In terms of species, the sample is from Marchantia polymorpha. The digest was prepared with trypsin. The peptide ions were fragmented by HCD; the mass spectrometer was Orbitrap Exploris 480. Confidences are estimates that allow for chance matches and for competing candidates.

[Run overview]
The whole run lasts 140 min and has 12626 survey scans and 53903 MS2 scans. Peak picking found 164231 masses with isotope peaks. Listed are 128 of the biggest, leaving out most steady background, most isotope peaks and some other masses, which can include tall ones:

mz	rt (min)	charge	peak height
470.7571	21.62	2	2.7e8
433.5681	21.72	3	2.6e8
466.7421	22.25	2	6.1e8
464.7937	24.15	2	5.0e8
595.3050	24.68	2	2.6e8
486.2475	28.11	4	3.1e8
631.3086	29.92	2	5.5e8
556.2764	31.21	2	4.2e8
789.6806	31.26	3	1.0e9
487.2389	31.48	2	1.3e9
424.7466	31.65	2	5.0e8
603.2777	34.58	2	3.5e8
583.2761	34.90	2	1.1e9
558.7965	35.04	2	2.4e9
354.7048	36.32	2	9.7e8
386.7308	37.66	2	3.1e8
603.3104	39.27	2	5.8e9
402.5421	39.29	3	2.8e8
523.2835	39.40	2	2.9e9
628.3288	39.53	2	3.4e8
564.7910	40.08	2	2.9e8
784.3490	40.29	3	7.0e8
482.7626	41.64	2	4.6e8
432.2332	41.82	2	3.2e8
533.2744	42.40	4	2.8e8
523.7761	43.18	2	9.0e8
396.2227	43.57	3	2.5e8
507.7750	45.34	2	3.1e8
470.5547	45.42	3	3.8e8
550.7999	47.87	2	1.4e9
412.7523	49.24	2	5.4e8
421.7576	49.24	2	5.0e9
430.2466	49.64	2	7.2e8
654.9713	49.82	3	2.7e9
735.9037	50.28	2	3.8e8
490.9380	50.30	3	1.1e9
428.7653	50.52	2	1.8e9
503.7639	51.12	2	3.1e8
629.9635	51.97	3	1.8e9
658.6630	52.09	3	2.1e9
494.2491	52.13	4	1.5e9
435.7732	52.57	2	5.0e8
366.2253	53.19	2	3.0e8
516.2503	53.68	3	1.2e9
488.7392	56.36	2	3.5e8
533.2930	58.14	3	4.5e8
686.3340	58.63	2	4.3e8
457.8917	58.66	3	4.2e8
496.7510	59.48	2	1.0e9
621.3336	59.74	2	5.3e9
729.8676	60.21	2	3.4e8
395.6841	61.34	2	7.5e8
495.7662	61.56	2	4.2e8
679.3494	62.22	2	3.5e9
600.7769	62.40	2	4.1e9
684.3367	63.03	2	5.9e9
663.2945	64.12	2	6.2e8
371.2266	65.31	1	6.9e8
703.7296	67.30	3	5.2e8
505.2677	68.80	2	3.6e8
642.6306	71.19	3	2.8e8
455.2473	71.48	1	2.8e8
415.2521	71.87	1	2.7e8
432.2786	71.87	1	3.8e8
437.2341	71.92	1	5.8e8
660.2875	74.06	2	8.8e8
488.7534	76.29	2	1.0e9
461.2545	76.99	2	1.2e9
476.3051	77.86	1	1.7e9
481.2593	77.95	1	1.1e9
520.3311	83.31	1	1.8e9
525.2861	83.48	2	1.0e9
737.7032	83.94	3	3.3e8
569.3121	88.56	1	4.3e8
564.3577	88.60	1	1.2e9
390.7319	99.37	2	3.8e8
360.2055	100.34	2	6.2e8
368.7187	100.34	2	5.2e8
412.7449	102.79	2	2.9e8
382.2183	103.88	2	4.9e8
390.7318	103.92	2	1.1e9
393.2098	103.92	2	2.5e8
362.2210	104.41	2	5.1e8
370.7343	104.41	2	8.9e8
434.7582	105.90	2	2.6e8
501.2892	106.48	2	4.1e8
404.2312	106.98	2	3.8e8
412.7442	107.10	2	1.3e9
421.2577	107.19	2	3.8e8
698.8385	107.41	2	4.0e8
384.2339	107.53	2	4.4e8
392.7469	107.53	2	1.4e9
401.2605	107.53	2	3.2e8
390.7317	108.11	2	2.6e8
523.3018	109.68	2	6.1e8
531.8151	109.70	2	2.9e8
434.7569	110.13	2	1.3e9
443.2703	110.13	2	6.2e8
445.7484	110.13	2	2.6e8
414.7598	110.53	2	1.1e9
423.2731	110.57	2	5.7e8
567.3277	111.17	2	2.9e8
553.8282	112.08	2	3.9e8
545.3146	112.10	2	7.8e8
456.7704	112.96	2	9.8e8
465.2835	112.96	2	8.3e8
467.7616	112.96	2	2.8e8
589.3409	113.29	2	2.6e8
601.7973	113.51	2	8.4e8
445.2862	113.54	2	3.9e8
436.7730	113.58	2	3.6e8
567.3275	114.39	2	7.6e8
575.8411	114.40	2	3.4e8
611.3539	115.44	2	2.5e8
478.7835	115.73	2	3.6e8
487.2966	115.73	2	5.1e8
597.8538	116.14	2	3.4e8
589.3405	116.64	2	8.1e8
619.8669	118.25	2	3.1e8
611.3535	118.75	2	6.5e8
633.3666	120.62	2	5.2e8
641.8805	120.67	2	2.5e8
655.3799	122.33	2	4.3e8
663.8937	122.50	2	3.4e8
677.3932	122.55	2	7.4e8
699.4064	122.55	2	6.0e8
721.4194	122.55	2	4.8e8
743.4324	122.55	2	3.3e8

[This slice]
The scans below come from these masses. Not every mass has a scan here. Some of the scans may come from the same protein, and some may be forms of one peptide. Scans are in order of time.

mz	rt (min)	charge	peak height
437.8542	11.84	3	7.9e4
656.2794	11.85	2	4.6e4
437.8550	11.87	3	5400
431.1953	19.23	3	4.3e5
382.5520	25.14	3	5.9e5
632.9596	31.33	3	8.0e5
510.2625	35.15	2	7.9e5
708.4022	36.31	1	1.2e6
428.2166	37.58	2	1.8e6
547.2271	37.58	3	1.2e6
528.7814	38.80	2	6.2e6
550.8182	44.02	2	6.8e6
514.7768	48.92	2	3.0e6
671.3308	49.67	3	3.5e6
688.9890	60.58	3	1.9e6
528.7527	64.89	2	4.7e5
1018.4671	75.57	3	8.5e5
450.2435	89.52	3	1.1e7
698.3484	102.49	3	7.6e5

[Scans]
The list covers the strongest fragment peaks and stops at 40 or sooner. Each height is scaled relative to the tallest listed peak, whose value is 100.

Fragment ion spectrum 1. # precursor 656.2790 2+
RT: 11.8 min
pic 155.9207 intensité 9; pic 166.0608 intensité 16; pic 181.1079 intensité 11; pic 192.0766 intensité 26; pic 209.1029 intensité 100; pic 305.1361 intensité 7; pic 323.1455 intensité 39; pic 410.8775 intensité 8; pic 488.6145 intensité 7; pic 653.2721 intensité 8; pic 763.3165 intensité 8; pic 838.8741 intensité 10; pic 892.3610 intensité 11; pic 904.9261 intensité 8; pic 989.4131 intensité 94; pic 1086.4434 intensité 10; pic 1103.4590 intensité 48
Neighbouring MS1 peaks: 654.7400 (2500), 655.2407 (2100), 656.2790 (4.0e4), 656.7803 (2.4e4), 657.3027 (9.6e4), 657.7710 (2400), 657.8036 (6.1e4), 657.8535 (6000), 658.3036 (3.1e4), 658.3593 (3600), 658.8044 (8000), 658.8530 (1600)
Peak assignments:
- y6+, 763.3165
- y7+, 892.3610
- y8+, 989.4131
- y9+, 1103.4590
- b2+, 209.1029
- b3+, 323.1455
- b3-H2O+, 305.1361
- a2+, 181.1079
Ranking: {"AHNPEENEESR": "90%"}
Protein: AIG1-type G domain-containing protein (MARPO_0063s0085, A0A2R6WRW5)

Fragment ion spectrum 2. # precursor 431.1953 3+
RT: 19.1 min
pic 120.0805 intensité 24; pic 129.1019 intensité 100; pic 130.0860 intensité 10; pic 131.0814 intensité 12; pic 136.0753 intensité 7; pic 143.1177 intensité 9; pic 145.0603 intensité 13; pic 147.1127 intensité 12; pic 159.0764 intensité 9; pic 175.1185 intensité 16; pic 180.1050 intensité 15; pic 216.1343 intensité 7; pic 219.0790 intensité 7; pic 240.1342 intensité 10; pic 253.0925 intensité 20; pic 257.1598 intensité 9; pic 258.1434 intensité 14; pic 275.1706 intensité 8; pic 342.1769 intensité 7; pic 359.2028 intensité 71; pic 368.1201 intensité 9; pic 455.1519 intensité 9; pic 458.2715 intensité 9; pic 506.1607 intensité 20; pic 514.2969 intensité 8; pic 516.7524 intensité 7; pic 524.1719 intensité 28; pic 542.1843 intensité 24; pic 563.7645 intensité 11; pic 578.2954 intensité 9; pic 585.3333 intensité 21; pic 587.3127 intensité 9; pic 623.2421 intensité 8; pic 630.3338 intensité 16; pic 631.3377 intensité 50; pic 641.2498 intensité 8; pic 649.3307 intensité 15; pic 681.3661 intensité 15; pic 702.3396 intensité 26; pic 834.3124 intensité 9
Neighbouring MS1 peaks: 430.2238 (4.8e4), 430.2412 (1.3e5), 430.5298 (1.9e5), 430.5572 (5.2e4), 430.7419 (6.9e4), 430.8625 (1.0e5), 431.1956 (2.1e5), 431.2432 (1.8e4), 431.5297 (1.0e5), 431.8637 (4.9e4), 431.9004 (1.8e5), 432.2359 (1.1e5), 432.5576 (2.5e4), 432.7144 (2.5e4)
Peak assignments:
- y1+, 175.1185
- y3+, 359.2028
- y3++, 180.1050
- y4+, 458.2715
- y5+, 587.3127
- y6+, 702.3396
- y9++, 516.7524
- b2+, 145.0603
- b8+, 834.3124
- y3-NH3+, 342.1769
Ranking: {"GSDDSKDEVPSR": "99%"}
Protein: MRG domain-containing protein (AXG93_2646s1010, A0A176W4R8)
Probably co-isolated: HDDSSVAM[Oxidation]GVQK (3+, m/z 430.53): y1+ 147.1127, b2+ 253.0925, y2+ 275.1706, b3+ 368.1201, b4+ 455.1519, b5+ 542.1843, y5+ 578.2954, b6+ 641.2498, y6+ 649.3307

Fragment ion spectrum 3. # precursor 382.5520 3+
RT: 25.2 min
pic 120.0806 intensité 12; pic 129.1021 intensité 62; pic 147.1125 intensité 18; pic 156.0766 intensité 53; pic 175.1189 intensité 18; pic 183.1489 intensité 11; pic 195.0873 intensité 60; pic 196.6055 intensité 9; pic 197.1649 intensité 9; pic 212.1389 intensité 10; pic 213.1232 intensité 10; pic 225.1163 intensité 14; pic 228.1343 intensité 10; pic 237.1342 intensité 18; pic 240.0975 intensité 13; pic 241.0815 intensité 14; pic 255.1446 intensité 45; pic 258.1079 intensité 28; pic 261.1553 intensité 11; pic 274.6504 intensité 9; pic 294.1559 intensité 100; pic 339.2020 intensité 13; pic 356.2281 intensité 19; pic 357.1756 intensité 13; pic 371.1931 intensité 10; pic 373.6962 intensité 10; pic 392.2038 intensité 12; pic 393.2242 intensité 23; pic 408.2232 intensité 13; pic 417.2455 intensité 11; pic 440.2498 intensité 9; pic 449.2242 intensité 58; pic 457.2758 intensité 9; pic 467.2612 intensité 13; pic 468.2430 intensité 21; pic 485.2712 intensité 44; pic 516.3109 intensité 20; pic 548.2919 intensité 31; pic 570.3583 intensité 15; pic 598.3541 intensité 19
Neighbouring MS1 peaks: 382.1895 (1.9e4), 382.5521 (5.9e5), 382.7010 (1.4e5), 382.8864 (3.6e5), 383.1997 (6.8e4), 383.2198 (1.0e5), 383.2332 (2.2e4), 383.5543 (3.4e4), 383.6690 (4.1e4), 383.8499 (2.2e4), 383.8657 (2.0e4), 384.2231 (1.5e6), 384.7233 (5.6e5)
Peak assignments:
- y1+, 156.0766
- y2+, 255.1446
- y3+, 392.2038
- y3++, 196.6055
- y4+, 449.2242
- y4++, 225.1163
- y5+, 548.2919
- y5++, 274.6504
- b3+, 356.2281
- b4+, 485.2712
- b5+, 598.3541
- y2-H2O+, 237.1342
- b3-NH3+, 339.2020
- b4-H2O+, 467.2612
- b4-NH3+, 468.2430
- a4+, 457.2758
- a5+, 570.3583
- int VGH, 294.1559
- int VQE, 357.1756
- int QEI, 371.1931
- int VGHV, 393.2242
Ranking: {"KVQEIVGHVH": "99%"}
Protein: AIG1-type G domain-containing protein (MARPO_0063s0085, A0A2R6WRW5)

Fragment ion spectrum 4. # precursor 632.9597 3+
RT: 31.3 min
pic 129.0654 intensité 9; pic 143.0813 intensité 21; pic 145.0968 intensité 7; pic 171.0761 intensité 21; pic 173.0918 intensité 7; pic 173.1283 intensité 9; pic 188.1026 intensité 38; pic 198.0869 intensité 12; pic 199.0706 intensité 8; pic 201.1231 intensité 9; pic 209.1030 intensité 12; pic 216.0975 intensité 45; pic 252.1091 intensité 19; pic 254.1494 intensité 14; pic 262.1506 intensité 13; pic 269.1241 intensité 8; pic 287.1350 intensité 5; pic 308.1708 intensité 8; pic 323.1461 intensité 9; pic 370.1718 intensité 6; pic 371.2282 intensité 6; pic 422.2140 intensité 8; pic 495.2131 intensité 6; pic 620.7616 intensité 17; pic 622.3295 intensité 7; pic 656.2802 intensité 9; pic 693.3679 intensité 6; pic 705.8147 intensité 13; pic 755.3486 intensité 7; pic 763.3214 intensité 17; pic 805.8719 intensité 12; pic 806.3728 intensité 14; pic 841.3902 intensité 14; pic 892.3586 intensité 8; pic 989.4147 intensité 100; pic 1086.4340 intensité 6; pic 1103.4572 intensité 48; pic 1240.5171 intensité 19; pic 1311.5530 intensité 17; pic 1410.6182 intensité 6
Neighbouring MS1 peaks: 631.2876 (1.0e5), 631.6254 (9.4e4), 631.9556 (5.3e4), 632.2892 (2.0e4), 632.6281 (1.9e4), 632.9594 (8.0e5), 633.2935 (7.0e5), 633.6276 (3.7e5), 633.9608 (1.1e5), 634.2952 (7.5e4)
Relative to scan 1, the neutral mass is about 585.31 Da heavier. Shared peaks include scan 1's y6+, y7+, y8+ and y9+.
Peak assignments:
- y2+, 262.1506
- y6+, 763.3214
- y7+, 892.3586
- y8+, 989.4147
- y8++, 495.2131
- y9+, 1103.4572
- y10+, 1240.5171
- y10++, 620.7616
- y11+, 1311.5530
- y11++, 656.2802
- y12+, 1410.6182
- y12++, 705.8147
- y13++, 755.3486
- y14++, 805.8719
- y15++, 841.3902
- b2+, 216.0975
- b3+, 287.1350
- y4-NH3++, 252.1091
- y9-NH3+, 1086.4340
- b2-H2O+, 198.0869
- b2-NH3+, 199.0706
- b3-H2O+, 269.1241
- b4-H2O+, 370.1718
- a2+, 188.1026
- int TA-CO, 145.0968
- int TA, 173.0918
- int TV-CO, 173.1283
- int TV, 201.1231
- int AH, 209.1030
- int VAH, 308.1708
- int AHN, 323.1461
- int ATVV, 371.2282
- int VAHN, 422.2140
- y14++ isotope, 806.3728
Ranking: {"NTATVVAHNPEENEESR": "99%"}
Protein: AIG1-type G domain-containing protein (MARPO_0063s0085, A0A2R6WRW5)

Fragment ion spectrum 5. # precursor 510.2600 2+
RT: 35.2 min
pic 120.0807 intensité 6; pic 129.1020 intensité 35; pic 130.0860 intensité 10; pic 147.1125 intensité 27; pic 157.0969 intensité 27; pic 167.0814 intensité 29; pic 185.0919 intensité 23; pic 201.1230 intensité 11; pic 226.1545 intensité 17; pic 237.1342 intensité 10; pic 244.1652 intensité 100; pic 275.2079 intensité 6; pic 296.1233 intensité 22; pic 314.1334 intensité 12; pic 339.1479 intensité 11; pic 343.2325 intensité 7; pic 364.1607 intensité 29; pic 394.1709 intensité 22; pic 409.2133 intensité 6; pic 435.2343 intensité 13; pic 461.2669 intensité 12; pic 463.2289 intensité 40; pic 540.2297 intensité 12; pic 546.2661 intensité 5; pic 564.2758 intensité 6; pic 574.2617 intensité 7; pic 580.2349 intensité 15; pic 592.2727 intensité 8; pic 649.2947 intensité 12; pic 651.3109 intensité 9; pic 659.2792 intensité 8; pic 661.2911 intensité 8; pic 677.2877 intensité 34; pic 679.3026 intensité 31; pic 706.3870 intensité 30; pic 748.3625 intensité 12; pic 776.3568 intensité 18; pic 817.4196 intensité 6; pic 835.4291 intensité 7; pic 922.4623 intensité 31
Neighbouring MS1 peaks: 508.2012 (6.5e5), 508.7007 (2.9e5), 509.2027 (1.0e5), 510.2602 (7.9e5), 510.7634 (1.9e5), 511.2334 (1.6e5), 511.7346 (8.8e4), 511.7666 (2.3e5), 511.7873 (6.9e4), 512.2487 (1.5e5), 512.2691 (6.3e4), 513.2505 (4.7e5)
Peak assignments:
- y1+, 147.1125
- y2+, 244.1652
- y3+, 343.2325
- y6+, 706.3870
- y7+, 835.4291
- y8+, 922.4623
- b2+, 185.0919
- b3+, 314.1334
- b5+, 540.2297
- b6+, 677.2877
- b6++, 339.1479
- b7+, 776.3568
- y1-H2O+, 129.1020
- y1-NH3+, 130.0860
- y2-H2O+, 226.1545
- y7-H2O+, 817.4196
- y7-H2O++, 409.2133
- b2-H2O+, 167.0814
- b3-H2O+, 296.1233
- b6-H2O+, 659.2792
- a2+, 157.0969
- a6+, 649.2947
- a7+, 748.3625
- int HV, 237.1342
- int PEH, 364.1607
- int PEHV, 463.2289
Ranking: {"PSEPEHVPK": "99%"}
Protein: AIG1-type G domain-containing protein (MARPO_0063s0085, A0A2R6WRW5)

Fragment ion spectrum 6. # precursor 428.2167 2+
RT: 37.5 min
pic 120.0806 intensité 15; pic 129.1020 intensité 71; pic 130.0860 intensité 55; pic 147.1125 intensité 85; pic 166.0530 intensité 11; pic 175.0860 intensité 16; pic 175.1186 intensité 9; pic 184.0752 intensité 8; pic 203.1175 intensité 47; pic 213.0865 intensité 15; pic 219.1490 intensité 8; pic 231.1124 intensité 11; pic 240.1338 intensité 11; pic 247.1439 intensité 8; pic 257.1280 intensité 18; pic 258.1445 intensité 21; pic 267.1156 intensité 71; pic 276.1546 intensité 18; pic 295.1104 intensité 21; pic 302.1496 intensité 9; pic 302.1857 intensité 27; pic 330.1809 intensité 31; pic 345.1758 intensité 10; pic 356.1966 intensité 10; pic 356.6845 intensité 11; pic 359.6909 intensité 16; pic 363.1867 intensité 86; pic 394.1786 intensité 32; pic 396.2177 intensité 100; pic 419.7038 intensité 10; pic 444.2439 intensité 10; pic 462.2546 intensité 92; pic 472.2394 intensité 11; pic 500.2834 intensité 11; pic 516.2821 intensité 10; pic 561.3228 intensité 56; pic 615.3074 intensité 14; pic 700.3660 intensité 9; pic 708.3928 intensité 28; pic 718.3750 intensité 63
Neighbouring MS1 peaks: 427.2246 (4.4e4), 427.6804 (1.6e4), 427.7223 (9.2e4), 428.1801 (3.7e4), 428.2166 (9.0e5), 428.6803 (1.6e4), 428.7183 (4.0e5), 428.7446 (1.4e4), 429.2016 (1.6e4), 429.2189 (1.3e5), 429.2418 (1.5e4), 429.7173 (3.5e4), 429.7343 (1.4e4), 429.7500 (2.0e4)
Peak assignments:
- y1+, 147.1125
- y2+, 276.1546
- y3+, 363.1867
- y4+, 462.2546
- y5+, 561.3228
- y6+, 708.3928
- b2+, 295.1104
- b3+, 394.1786
- y1-H2O+, 129.1020
- y1-NH3+, 130.0860
- y2-H2O+, 258.1445
- y3-H2O+, 345.1758
- y4-H2O+, 444.2439
- b2-CH4SO+, 231.1124
- b3-CH4SO+, 330.1809
- b5-CH4SO+, 516.2821
- a2+, 267.1156
- precursor-CH4SO++, 396.2177
- precursor-NH3++, 419.7038
- int FV-CO, 219.1490
- int FV, 247.1439
- imm. F, 120.0806
Ranking: {"M[Oxidation]FVVSEK": "99%"}
Protein: AIG1-type G domain-containing protein (MARPO_0063s0085, A0A2R6WRW5)

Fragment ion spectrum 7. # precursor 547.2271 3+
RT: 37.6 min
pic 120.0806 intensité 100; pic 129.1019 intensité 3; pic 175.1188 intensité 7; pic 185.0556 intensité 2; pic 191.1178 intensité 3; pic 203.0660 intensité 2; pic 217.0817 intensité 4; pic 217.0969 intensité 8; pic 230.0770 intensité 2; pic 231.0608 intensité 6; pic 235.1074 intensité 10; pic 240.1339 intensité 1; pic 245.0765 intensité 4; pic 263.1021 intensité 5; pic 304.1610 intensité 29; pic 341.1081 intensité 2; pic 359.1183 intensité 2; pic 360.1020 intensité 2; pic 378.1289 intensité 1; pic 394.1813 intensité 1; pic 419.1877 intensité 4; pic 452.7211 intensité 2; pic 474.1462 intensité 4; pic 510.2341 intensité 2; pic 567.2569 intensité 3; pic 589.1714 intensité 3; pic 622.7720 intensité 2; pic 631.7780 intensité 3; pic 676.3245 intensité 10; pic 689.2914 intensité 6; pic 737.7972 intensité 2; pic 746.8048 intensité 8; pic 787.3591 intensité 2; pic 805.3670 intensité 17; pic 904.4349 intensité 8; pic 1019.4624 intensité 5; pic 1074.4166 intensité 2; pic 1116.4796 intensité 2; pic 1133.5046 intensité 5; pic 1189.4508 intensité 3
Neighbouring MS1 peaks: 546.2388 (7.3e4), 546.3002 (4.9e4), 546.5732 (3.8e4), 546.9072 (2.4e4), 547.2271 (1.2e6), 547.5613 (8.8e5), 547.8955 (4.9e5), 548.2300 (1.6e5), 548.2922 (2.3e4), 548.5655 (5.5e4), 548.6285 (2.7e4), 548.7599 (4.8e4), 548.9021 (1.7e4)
Peak assignments:
- y1+, 175.1188
- y2+, 304.1610
- y3+, 419.1877
- y5+, 676.3245
- y6+, 805.3670
- y7+, 904.4349
- y7++, 452.7211
- y8+, 1019.4624
- y8++, 510.2341
- y9+, 1133.5046
- y9++, 567.2569
- y10++, 631.7780
- y11++, 689.2914
- y12++, 746.8048
- b2+, 263.1021
- b3+, 378.1289
- y6-H2O+, 787.3591
- y6-H2O++, 394.1813
- y9-NH3+, 1116.4796
- y10-H2O++, 622.7720
- y12-H2O++, 737.7972
- a2+, 235.1074
- int DD-CO, 203.0660
- int DE-CO, 217.0817
- int ND, 230.0770
- int DD, 231.0608
- int DE, 245.0765
- int DEN-H2O, 341.1081
- int DEN, 359.1183
- int DDE, 360.1020
- int DDEN, 474.1462
- imm. F, 120.0806
Ranking: {"FDDENDVEKEDER": "99%"}
Protein: AIG1-type G domain-containing protein (MARPO_0063s0085, A0A2R6WRW5)

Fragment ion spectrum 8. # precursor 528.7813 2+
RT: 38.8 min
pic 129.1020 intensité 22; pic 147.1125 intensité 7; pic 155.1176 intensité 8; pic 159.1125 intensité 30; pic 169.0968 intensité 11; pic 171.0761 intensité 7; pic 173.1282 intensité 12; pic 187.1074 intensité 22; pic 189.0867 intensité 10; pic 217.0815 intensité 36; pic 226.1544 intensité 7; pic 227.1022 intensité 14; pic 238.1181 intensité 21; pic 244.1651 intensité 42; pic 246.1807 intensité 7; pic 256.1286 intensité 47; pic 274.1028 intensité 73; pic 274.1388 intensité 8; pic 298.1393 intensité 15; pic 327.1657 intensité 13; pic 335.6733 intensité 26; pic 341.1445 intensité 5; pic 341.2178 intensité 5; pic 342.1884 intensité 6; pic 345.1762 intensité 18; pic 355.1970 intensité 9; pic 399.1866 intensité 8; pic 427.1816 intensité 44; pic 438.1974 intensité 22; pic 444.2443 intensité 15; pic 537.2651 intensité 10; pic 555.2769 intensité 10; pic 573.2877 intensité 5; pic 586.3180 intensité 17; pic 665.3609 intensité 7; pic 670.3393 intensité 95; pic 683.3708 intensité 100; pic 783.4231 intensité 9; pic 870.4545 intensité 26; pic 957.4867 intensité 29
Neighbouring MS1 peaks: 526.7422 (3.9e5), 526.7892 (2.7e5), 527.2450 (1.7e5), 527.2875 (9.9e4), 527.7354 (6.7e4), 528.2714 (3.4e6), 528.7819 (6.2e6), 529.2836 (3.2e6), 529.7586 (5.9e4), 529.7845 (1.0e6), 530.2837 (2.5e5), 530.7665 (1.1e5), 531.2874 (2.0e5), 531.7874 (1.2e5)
Peak assignments:
- y1+, 147.1125
- y2+, 244.1651
- y4+, 444.2443
- y5+, 573.2877
- y6+, 670.3393
- y6++, 335.6733
- y7+, 783.4231
- y8+, 870.4545
- y9+, 957.4867
- b2+, 187.1074
- b3+, 274.1388
- y1-H2O+, 129.1020
- y2-H2O+, 226.1544
- y3-H2O+, 355.1970
- y5-H2O+, 555.2769
- b2-H2O+, 169.0968
- b3-H2O+, 256.1286
- a2+, 159.1125
- int PE, 227.1022
- int PEA, 298.1393
- int PEAE, 427.1816
Ranking: {"VSSLPEAEPK": "99%"}
Protein: AIG1-type G domain-containing protein (MARPO_0063s0085, A0A2R6WRW5)

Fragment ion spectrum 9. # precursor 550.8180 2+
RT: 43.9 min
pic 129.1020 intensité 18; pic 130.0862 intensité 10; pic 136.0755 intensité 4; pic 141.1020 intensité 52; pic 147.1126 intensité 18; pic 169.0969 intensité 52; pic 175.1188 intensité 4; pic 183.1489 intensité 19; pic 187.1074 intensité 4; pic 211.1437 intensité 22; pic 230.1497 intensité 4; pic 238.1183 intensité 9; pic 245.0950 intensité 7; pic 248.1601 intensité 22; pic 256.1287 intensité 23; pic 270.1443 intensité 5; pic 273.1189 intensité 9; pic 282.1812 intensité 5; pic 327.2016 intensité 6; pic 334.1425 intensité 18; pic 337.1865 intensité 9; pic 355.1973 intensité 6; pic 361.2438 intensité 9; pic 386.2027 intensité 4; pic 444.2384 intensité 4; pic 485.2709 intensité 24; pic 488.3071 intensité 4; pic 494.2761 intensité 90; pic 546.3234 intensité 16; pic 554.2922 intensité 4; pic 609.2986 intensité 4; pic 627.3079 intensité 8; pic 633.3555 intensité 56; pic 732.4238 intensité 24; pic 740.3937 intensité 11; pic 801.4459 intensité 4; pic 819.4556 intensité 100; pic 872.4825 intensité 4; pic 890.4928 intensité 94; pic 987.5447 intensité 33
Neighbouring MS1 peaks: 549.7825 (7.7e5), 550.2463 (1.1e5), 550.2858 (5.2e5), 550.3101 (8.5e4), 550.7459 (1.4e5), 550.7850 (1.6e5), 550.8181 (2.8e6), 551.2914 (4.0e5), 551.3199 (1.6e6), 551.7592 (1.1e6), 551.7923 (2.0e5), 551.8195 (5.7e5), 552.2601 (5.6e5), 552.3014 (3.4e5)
Peak assignments:
- y1+, 147.1126
- y2+, 248.1601
- y3+, 361.2438
- y5+, 546.3234
- y6+, 633.3555
- y7+, 732.4238
- y8+, 819.4556
- y9+, 890.4928
- y10+, 987.5447
- y10++, 494.2761
- b2+, 211.1437
- b3+, 282.1812
- b8+, 740.3937
- y1-H2O+, 129.1020
- y1-NH3+, 130.0862
- y2-H2O+, 230.1497
- y8-H2O+, 801.4459
- y9-H2O+, 872.4825
- y10-H2O++, 485.2709
- a2+, 183.1489
- int PA-CO, 141.1020
- int PA, 169.0969
- int SV, 187.1074
- int PAS-H2O, 238.1183
- int PAS, 256.1287
- int SGQ, 273.1189
- int PASV, 355.1973
- int SGQI, 386.2027
Ranking: {"IPASVSGQITK": "99%"}
Protein: AIG1-type G domain-containing protein (MARPO_0063s0085, A0A2R6WRW5)

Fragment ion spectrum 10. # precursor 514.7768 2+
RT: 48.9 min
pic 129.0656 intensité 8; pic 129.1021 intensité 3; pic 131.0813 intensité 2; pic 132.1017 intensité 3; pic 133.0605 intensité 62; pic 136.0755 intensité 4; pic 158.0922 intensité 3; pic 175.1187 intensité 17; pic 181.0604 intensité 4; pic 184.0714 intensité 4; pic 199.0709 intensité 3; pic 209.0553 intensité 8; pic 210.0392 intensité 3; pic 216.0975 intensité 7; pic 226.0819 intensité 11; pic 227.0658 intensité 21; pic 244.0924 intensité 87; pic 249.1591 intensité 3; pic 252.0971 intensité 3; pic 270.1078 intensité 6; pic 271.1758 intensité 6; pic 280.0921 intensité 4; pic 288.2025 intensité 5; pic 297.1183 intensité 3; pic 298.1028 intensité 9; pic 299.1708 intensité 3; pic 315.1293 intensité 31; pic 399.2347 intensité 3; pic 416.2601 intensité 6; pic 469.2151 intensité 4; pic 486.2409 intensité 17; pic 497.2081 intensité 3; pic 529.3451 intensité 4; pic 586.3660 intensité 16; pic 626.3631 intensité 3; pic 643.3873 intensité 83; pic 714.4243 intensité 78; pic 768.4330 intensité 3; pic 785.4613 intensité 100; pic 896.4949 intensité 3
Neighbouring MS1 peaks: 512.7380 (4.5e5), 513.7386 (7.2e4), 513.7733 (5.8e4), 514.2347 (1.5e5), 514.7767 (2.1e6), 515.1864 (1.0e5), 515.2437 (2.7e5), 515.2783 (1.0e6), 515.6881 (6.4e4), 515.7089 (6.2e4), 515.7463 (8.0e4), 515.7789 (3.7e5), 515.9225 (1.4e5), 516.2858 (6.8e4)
Peak assignments:
- y1+, 175.1187
- y2+, 288.2025
- y3+, 416.2601
- y4+, 529.3451
- y5+, 586.3660
- y6+, 643.3873
- y7+, 714.4243
- y8+, 785.4613
- b2+, 244.0924
- b3+, 315.1293
- y1-NH3+, 158.0922
- y2-NH3+, 271.1758
- y3-NH3+, 399.2347
- y6-NH3+, 626.3631
- y8-NH3+, 768.4330
- y9-NH3+, 896.4949
- b2-H2O+, 226.0819
- b2-NH3+, 227.0658
- b3-H2O+, 297.1183
- b3-NH3+, 298.1028
- a2+, 216.0975
- int AG, 129.0656
- int GLQ, 299.1708
Ranking: {"DQAAGGLQIR": "99%"}
Protein: AIG1-type G domain-containing protein (MARPO_0063s0085, A0A2R6WRW5)

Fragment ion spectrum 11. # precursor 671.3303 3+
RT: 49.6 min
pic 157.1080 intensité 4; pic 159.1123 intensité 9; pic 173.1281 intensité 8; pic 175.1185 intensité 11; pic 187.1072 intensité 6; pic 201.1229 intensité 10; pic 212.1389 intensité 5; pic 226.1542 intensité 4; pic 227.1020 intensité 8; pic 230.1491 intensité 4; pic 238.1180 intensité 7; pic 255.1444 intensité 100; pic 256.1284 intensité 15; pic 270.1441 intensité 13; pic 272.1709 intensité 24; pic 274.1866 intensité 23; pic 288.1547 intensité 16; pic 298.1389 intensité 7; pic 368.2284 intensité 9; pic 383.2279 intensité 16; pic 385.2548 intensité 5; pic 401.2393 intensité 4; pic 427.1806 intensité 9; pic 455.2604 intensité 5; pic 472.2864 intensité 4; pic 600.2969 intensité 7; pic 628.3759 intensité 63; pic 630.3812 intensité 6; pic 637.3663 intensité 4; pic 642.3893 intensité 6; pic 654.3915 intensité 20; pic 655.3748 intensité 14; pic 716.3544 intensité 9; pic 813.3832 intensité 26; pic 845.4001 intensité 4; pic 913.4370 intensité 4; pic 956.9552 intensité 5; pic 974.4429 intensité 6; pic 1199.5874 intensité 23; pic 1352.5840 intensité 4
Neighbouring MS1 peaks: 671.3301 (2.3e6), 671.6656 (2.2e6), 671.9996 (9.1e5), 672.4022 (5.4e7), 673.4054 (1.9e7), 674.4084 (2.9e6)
Peak assignments:
- y1+, 175.1185
- y2+, 274.1866
- y6+, 716.3544
- y7+, 845.4001
- y8+, 974.4429
- y10+, 1199.5874
- y10++, 600.2969
- y16++, 913.4370
- y17++, 956.9552
- b2+, 187.1072
- y1-H2O+, 157.1080
- b3-H2O+, 256.1284
- a2+, 159.1123
- int SSL-H2O, 270.1441
- int SSL, 288.1547
- int PEA, 298.1389
- int PEAE, 427.1806
Ranking: {"VSSLPEAEPKEEPETDVR": "90%"}
Protein: AIG1-type G domain-containing protein (MARPO_0063s0085, A0A2R6WRW5)

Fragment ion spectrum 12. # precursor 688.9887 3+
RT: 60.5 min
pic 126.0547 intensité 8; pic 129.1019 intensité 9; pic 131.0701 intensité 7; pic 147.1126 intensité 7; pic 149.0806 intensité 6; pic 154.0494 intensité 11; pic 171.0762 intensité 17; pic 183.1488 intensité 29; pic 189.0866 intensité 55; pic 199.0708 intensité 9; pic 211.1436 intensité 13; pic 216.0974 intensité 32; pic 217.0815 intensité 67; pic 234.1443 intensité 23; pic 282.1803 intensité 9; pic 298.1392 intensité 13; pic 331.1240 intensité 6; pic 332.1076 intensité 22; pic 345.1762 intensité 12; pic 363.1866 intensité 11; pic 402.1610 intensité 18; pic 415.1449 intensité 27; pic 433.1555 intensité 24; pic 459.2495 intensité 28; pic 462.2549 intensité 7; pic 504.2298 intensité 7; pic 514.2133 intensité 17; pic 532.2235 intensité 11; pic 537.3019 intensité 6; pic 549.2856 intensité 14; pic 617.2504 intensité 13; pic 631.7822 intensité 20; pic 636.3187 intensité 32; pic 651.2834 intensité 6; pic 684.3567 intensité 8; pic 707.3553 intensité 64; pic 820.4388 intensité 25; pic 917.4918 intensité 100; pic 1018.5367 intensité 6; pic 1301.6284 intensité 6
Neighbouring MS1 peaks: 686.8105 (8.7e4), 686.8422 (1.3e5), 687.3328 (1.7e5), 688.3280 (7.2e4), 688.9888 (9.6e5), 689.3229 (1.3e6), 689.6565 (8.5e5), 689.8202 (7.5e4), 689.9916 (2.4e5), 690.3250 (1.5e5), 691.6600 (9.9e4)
Peak assignments:
- y1+, 147.1126
- y2+, 234.1443
- y3+, 363.1866
- y4+, 462.2549
- y5+, 549.2856
- y6+, 636.3187
- y7+, 707.3553
- y8+, 820.4388
- y9+, 917.4918
- y9++, 459.2495
- y10+, 1018.5367
- b2+, 217.0815
- b3+, 332.1076
- b4+, 433.1555
- b5+, 532.2235
- y1-H2O+, 129.1019
- y3-H2O+, 345.1762
- y13-NH3+, 1301.6284
- b2-H2O+, 199.0708
- b4-H2O+, 415.1449
- b5-H2O+, 514.2133
- a2+, 189.0866
- a5+, 504.2298
- int PL-CO, 183.1488
- int PL, 211.1436
- int SQ, 216.0974
- int PLA, 282.1803
- int DNT, 331.1240
- int SQAD, 402.1610
Ranking: {"SEDTVSQADNTPLASSVESK": "99%"}
Protein: AIG1-type G domain-containing protein (MARPO_0063s0085, A0A2R6WRW5)

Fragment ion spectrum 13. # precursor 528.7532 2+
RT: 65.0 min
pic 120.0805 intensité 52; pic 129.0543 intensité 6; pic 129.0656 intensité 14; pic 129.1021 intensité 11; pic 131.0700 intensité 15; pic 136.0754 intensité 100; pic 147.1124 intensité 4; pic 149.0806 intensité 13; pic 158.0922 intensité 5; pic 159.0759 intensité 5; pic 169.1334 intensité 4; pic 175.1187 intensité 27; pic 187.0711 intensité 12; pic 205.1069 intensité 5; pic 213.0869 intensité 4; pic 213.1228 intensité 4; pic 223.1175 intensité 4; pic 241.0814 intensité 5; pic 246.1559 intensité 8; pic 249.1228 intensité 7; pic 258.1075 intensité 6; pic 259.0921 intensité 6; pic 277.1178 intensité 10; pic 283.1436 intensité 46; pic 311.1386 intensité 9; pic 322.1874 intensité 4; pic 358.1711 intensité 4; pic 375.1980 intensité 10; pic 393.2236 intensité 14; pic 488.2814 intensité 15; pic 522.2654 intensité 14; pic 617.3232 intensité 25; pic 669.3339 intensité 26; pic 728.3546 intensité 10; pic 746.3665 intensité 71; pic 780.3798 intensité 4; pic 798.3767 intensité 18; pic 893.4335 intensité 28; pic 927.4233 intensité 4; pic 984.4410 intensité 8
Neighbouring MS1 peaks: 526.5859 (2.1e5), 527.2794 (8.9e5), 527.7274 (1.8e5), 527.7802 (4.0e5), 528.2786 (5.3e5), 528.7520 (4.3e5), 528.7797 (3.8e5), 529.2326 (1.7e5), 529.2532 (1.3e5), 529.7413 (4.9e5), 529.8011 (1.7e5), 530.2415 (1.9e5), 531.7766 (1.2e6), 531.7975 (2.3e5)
Peak assignments:
- y1+, 175.1187
- y3+, 375.1980
- y4+, 488.2814
- y5+, 617.3232
- y6+, 746.3665
- y7+, 893.4335
- b2+, 311.1386
- y1-NH3+, 158.0922
- y3-NH3+, 358.1711
- y6-H2O+, 728.3546
- a2+, 283.1436
- int EE-H2O, 241.0814
- int FE-CO, 249.1228
- int EE, 259.0921
- int FE, 277.1178
- imm. F, 120.0805
- imm. Y, 136.0754
Ranking: {"YFEELAER": "99%"}
Protein: AIG1-type G domain-containing protein (MARPO_0063s0085, A0A2R6WRW5)

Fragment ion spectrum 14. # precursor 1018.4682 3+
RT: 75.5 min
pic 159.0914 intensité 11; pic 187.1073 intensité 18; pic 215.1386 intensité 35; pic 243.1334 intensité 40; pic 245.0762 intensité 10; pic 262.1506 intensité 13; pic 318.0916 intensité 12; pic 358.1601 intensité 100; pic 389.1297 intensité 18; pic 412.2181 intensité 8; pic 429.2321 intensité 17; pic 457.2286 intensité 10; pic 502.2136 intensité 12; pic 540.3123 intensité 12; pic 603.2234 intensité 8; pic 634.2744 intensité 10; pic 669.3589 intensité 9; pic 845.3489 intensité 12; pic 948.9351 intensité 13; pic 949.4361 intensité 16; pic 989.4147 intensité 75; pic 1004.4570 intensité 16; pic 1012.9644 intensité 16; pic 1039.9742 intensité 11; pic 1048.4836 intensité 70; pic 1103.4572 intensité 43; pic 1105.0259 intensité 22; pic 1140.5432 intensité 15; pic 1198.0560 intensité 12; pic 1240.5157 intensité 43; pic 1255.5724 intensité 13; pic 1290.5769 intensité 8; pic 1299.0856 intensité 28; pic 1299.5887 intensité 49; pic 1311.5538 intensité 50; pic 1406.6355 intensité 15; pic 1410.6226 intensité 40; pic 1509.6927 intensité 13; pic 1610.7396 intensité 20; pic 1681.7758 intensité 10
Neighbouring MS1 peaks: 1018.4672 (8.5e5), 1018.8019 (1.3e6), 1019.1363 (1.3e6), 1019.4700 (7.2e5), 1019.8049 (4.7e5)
Relative to scan 4, this peptide measures about 1156.53 Da heavier. Recurring here: scan 4's y2+, y8+, y9+, y10+, y11+ and y12+.
Peak assignments:
- y2+, 262.1506
- y5+, 634.2744
- y8+, 989.4147
- y9+, 1103.4572
- y10+, 1240.5157
- y11+, 1311.5538
- y12+, 1410.6226
- y13+, 1509.6927
- y14+, 1610.7396
- y15+, 1681.7758
- y17++, 948.9351
- y18++, 1012.9644
- y19++, 1048.4836
- y20++, 1105.0259
- y21++, 1140.5432
- y22++, 1198.0560
- y23++, 1255.5724
- y24++, 1299.0856
- b2+, 243.1334
- b3+, 358.1601
- b4+, 457.2286
- b8+, 845.3489
- y18-NH3++, 1004.4570
- y19-NH3++, 1039.9742
- y24-NH3++, 1290.5769
- a2+, 215.1386
- a4+, 429.2321
- int VS, 187.1073
- int ED, 245.0762
- int SDD, 318.0916
- int SDDA, 389.1297
- y17++ isotope, 949.4361
- y24++ isotope, 1299.5887
Ranking: {"LEDVSDDAIAQNTATVVAHNPEENEESR": "99%"}
Protein: AIG1-type G domain-containing protein (MARPO_0063s0085, A0A2R6WRW5)

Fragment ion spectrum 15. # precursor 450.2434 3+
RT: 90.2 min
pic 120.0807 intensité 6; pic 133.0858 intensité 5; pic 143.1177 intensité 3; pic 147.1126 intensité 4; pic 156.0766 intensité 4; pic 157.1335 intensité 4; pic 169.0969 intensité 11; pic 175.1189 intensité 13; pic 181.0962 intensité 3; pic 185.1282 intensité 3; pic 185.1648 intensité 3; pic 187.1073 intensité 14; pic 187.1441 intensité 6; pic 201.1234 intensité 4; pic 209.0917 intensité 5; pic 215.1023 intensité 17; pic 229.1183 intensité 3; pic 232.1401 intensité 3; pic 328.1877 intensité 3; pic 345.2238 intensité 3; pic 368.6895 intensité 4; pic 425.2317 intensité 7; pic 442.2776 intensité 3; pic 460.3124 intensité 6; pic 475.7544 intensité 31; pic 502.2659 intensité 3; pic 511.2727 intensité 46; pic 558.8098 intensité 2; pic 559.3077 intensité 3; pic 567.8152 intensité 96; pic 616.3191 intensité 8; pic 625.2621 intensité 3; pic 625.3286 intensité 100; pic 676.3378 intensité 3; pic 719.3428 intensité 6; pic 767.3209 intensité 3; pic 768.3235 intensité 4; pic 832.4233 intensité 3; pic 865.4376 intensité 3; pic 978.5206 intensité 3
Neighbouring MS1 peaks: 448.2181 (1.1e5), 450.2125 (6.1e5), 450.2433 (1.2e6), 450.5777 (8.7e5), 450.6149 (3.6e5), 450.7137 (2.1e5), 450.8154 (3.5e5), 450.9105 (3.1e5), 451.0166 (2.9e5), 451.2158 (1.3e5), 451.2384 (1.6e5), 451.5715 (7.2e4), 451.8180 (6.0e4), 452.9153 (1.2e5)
Peak assignments: none
Ranking: unassigned

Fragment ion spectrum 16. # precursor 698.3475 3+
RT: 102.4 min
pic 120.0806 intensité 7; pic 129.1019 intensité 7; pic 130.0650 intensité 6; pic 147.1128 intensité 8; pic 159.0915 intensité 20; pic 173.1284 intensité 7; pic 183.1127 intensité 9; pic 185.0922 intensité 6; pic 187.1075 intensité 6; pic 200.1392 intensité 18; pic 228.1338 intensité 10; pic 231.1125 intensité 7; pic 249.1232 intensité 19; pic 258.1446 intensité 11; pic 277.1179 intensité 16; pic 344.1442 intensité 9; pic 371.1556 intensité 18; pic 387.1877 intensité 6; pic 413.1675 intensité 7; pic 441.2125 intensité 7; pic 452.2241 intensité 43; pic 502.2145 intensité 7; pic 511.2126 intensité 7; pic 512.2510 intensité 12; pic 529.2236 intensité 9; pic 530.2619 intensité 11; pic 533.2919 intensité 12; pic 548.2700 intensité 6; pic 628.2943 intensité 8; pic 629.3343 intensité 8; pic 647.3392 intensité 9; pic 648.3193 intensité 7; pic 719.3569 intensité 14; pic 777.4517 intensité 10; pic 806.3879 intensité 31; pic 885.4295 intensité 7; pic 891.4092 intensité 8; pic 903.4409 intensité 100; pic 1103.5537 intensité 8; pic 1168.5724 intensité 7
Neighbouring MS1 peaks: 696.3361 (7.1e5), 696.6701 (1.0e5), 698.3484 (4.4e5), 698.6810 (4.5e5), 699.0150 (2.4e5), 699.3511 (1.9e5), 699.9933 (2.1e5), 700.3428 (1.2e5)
Peak assignments:
- y1+, 147.1128
- y5+, 533.2919
- y6+, 648.3193
- y7+, 719.3569
- y8+, 806.3879
- y9+, 903.4409
- y9++, 452.2241
- y11+, 1103.5537
- b2+, 277.1179
- b5+, 548.2700
- b6+, 647.3392
- b8+, 891.4092
- y1-H2O+, 129.1019
- y2-H2O+, 258.1446
- y9-H2O+, 885.4295
- b5-H2O+, 530.2619
- b6-H2O+, 629.3343
- a2+, 249.1232
- int PS, 185.0922
- int VS, 187.1075
- int VED, 344.1442
- int PSAD, 371.1556
- int SAVE, 387.1877
- int PSADSA, 529.2236
- imm. F, 120.0806
Ranking: {"EFLSAVEDVSLPSADSAVEK": "99%"}
Protein: AIG1-type G domain-containing protein (MARPO_0063s0085, A0A2R6WRW5)

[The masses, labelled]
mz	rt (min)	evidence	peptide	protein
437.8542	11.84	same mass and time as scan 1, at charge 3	AHNPEENEESR	AIG1-type G domain-containing protein (A0A2R6WRW5)
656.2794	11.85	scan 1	AHNPEENEESR	AIG1-type G domain-containing protein (A0A2R6WRW5)
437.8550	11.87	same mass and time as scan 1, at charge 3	AHNPEENEESR	AIG1-type G domain-containing protein (A0A2R6WRW5)
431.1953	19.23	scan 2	GSDDSKDEVPSR	MRG domain-containing protein (A0A176W4R8)
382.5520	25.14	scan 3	KVQEIVGHVH	AIG1-type G domain-containing protein (A0A2R6WRW5)
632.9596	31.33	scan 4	NTATVVAHNPEENEESR	AIG1-type G domain-containing protein (A0A2R6WRW5)
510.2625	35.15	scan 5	PSEPEHVPK	AIG1-type G domain-containing protein (A0A2R6WRW5)
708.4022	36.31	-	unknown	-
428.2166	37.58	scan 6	M[Oxidation]FVVSEK	AIG1-type G domain-containing protein (A0A2R6WRW5)
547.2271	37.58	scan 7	FDDENDVEKEDER	AIG1-type G domain-containing protein (A0A2R6WRW5)
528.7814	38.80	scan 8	VSSLPEAEPK	AIG1-type G domain-containing protein (A0A2R6WRW5)
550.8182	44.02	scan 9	IPASVSGQITK	AIG1-type G domain-containing protein (A0A2R6WRW5)
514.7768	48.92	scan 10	DQAAGGLQIR	AIG1-type G domain-containing protein (A0A2R6WRW5)
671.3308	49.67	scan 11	VSSLPEAEPKEEPETDVR	AIG1-type G domain-containing protein (A0A2R6WRW5)
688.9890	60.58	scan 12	SEDTVSQADNTPLASSVESK	AIG1-type G domain-containing protein (A0A2R6WRW5)
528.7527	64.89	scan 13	YFEELAER	AIG1-type G domain-containing protein (A0A2R6WRW5)
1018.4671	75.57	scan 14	LEDVSDDAIAQNTATVVAHNPEENEESR	AIG1-type G domain-containing protein (A0A2R6WRW5)
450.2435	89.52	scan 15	unknown	-
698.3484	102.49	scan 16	EFLSAVEDVSLPSADSAVEK	AIG1-type G domain-containing protein (A0A2R6WRW5)

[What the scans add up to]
- Scans 1, 3, 4, 5, 6, 7, 8, 9, 10, 11, 12, 13, 14 and 16: 14 peptides of AIG1-type G domain-containing protein (MARPO_0063s0085, A0A2R6WRW5). These scans cover residues 64-73, 224-243, 291-303, 544-552, 574-611, 637-664, 961-970, 1229-1236 and 1341-1358 of its 1557 residues.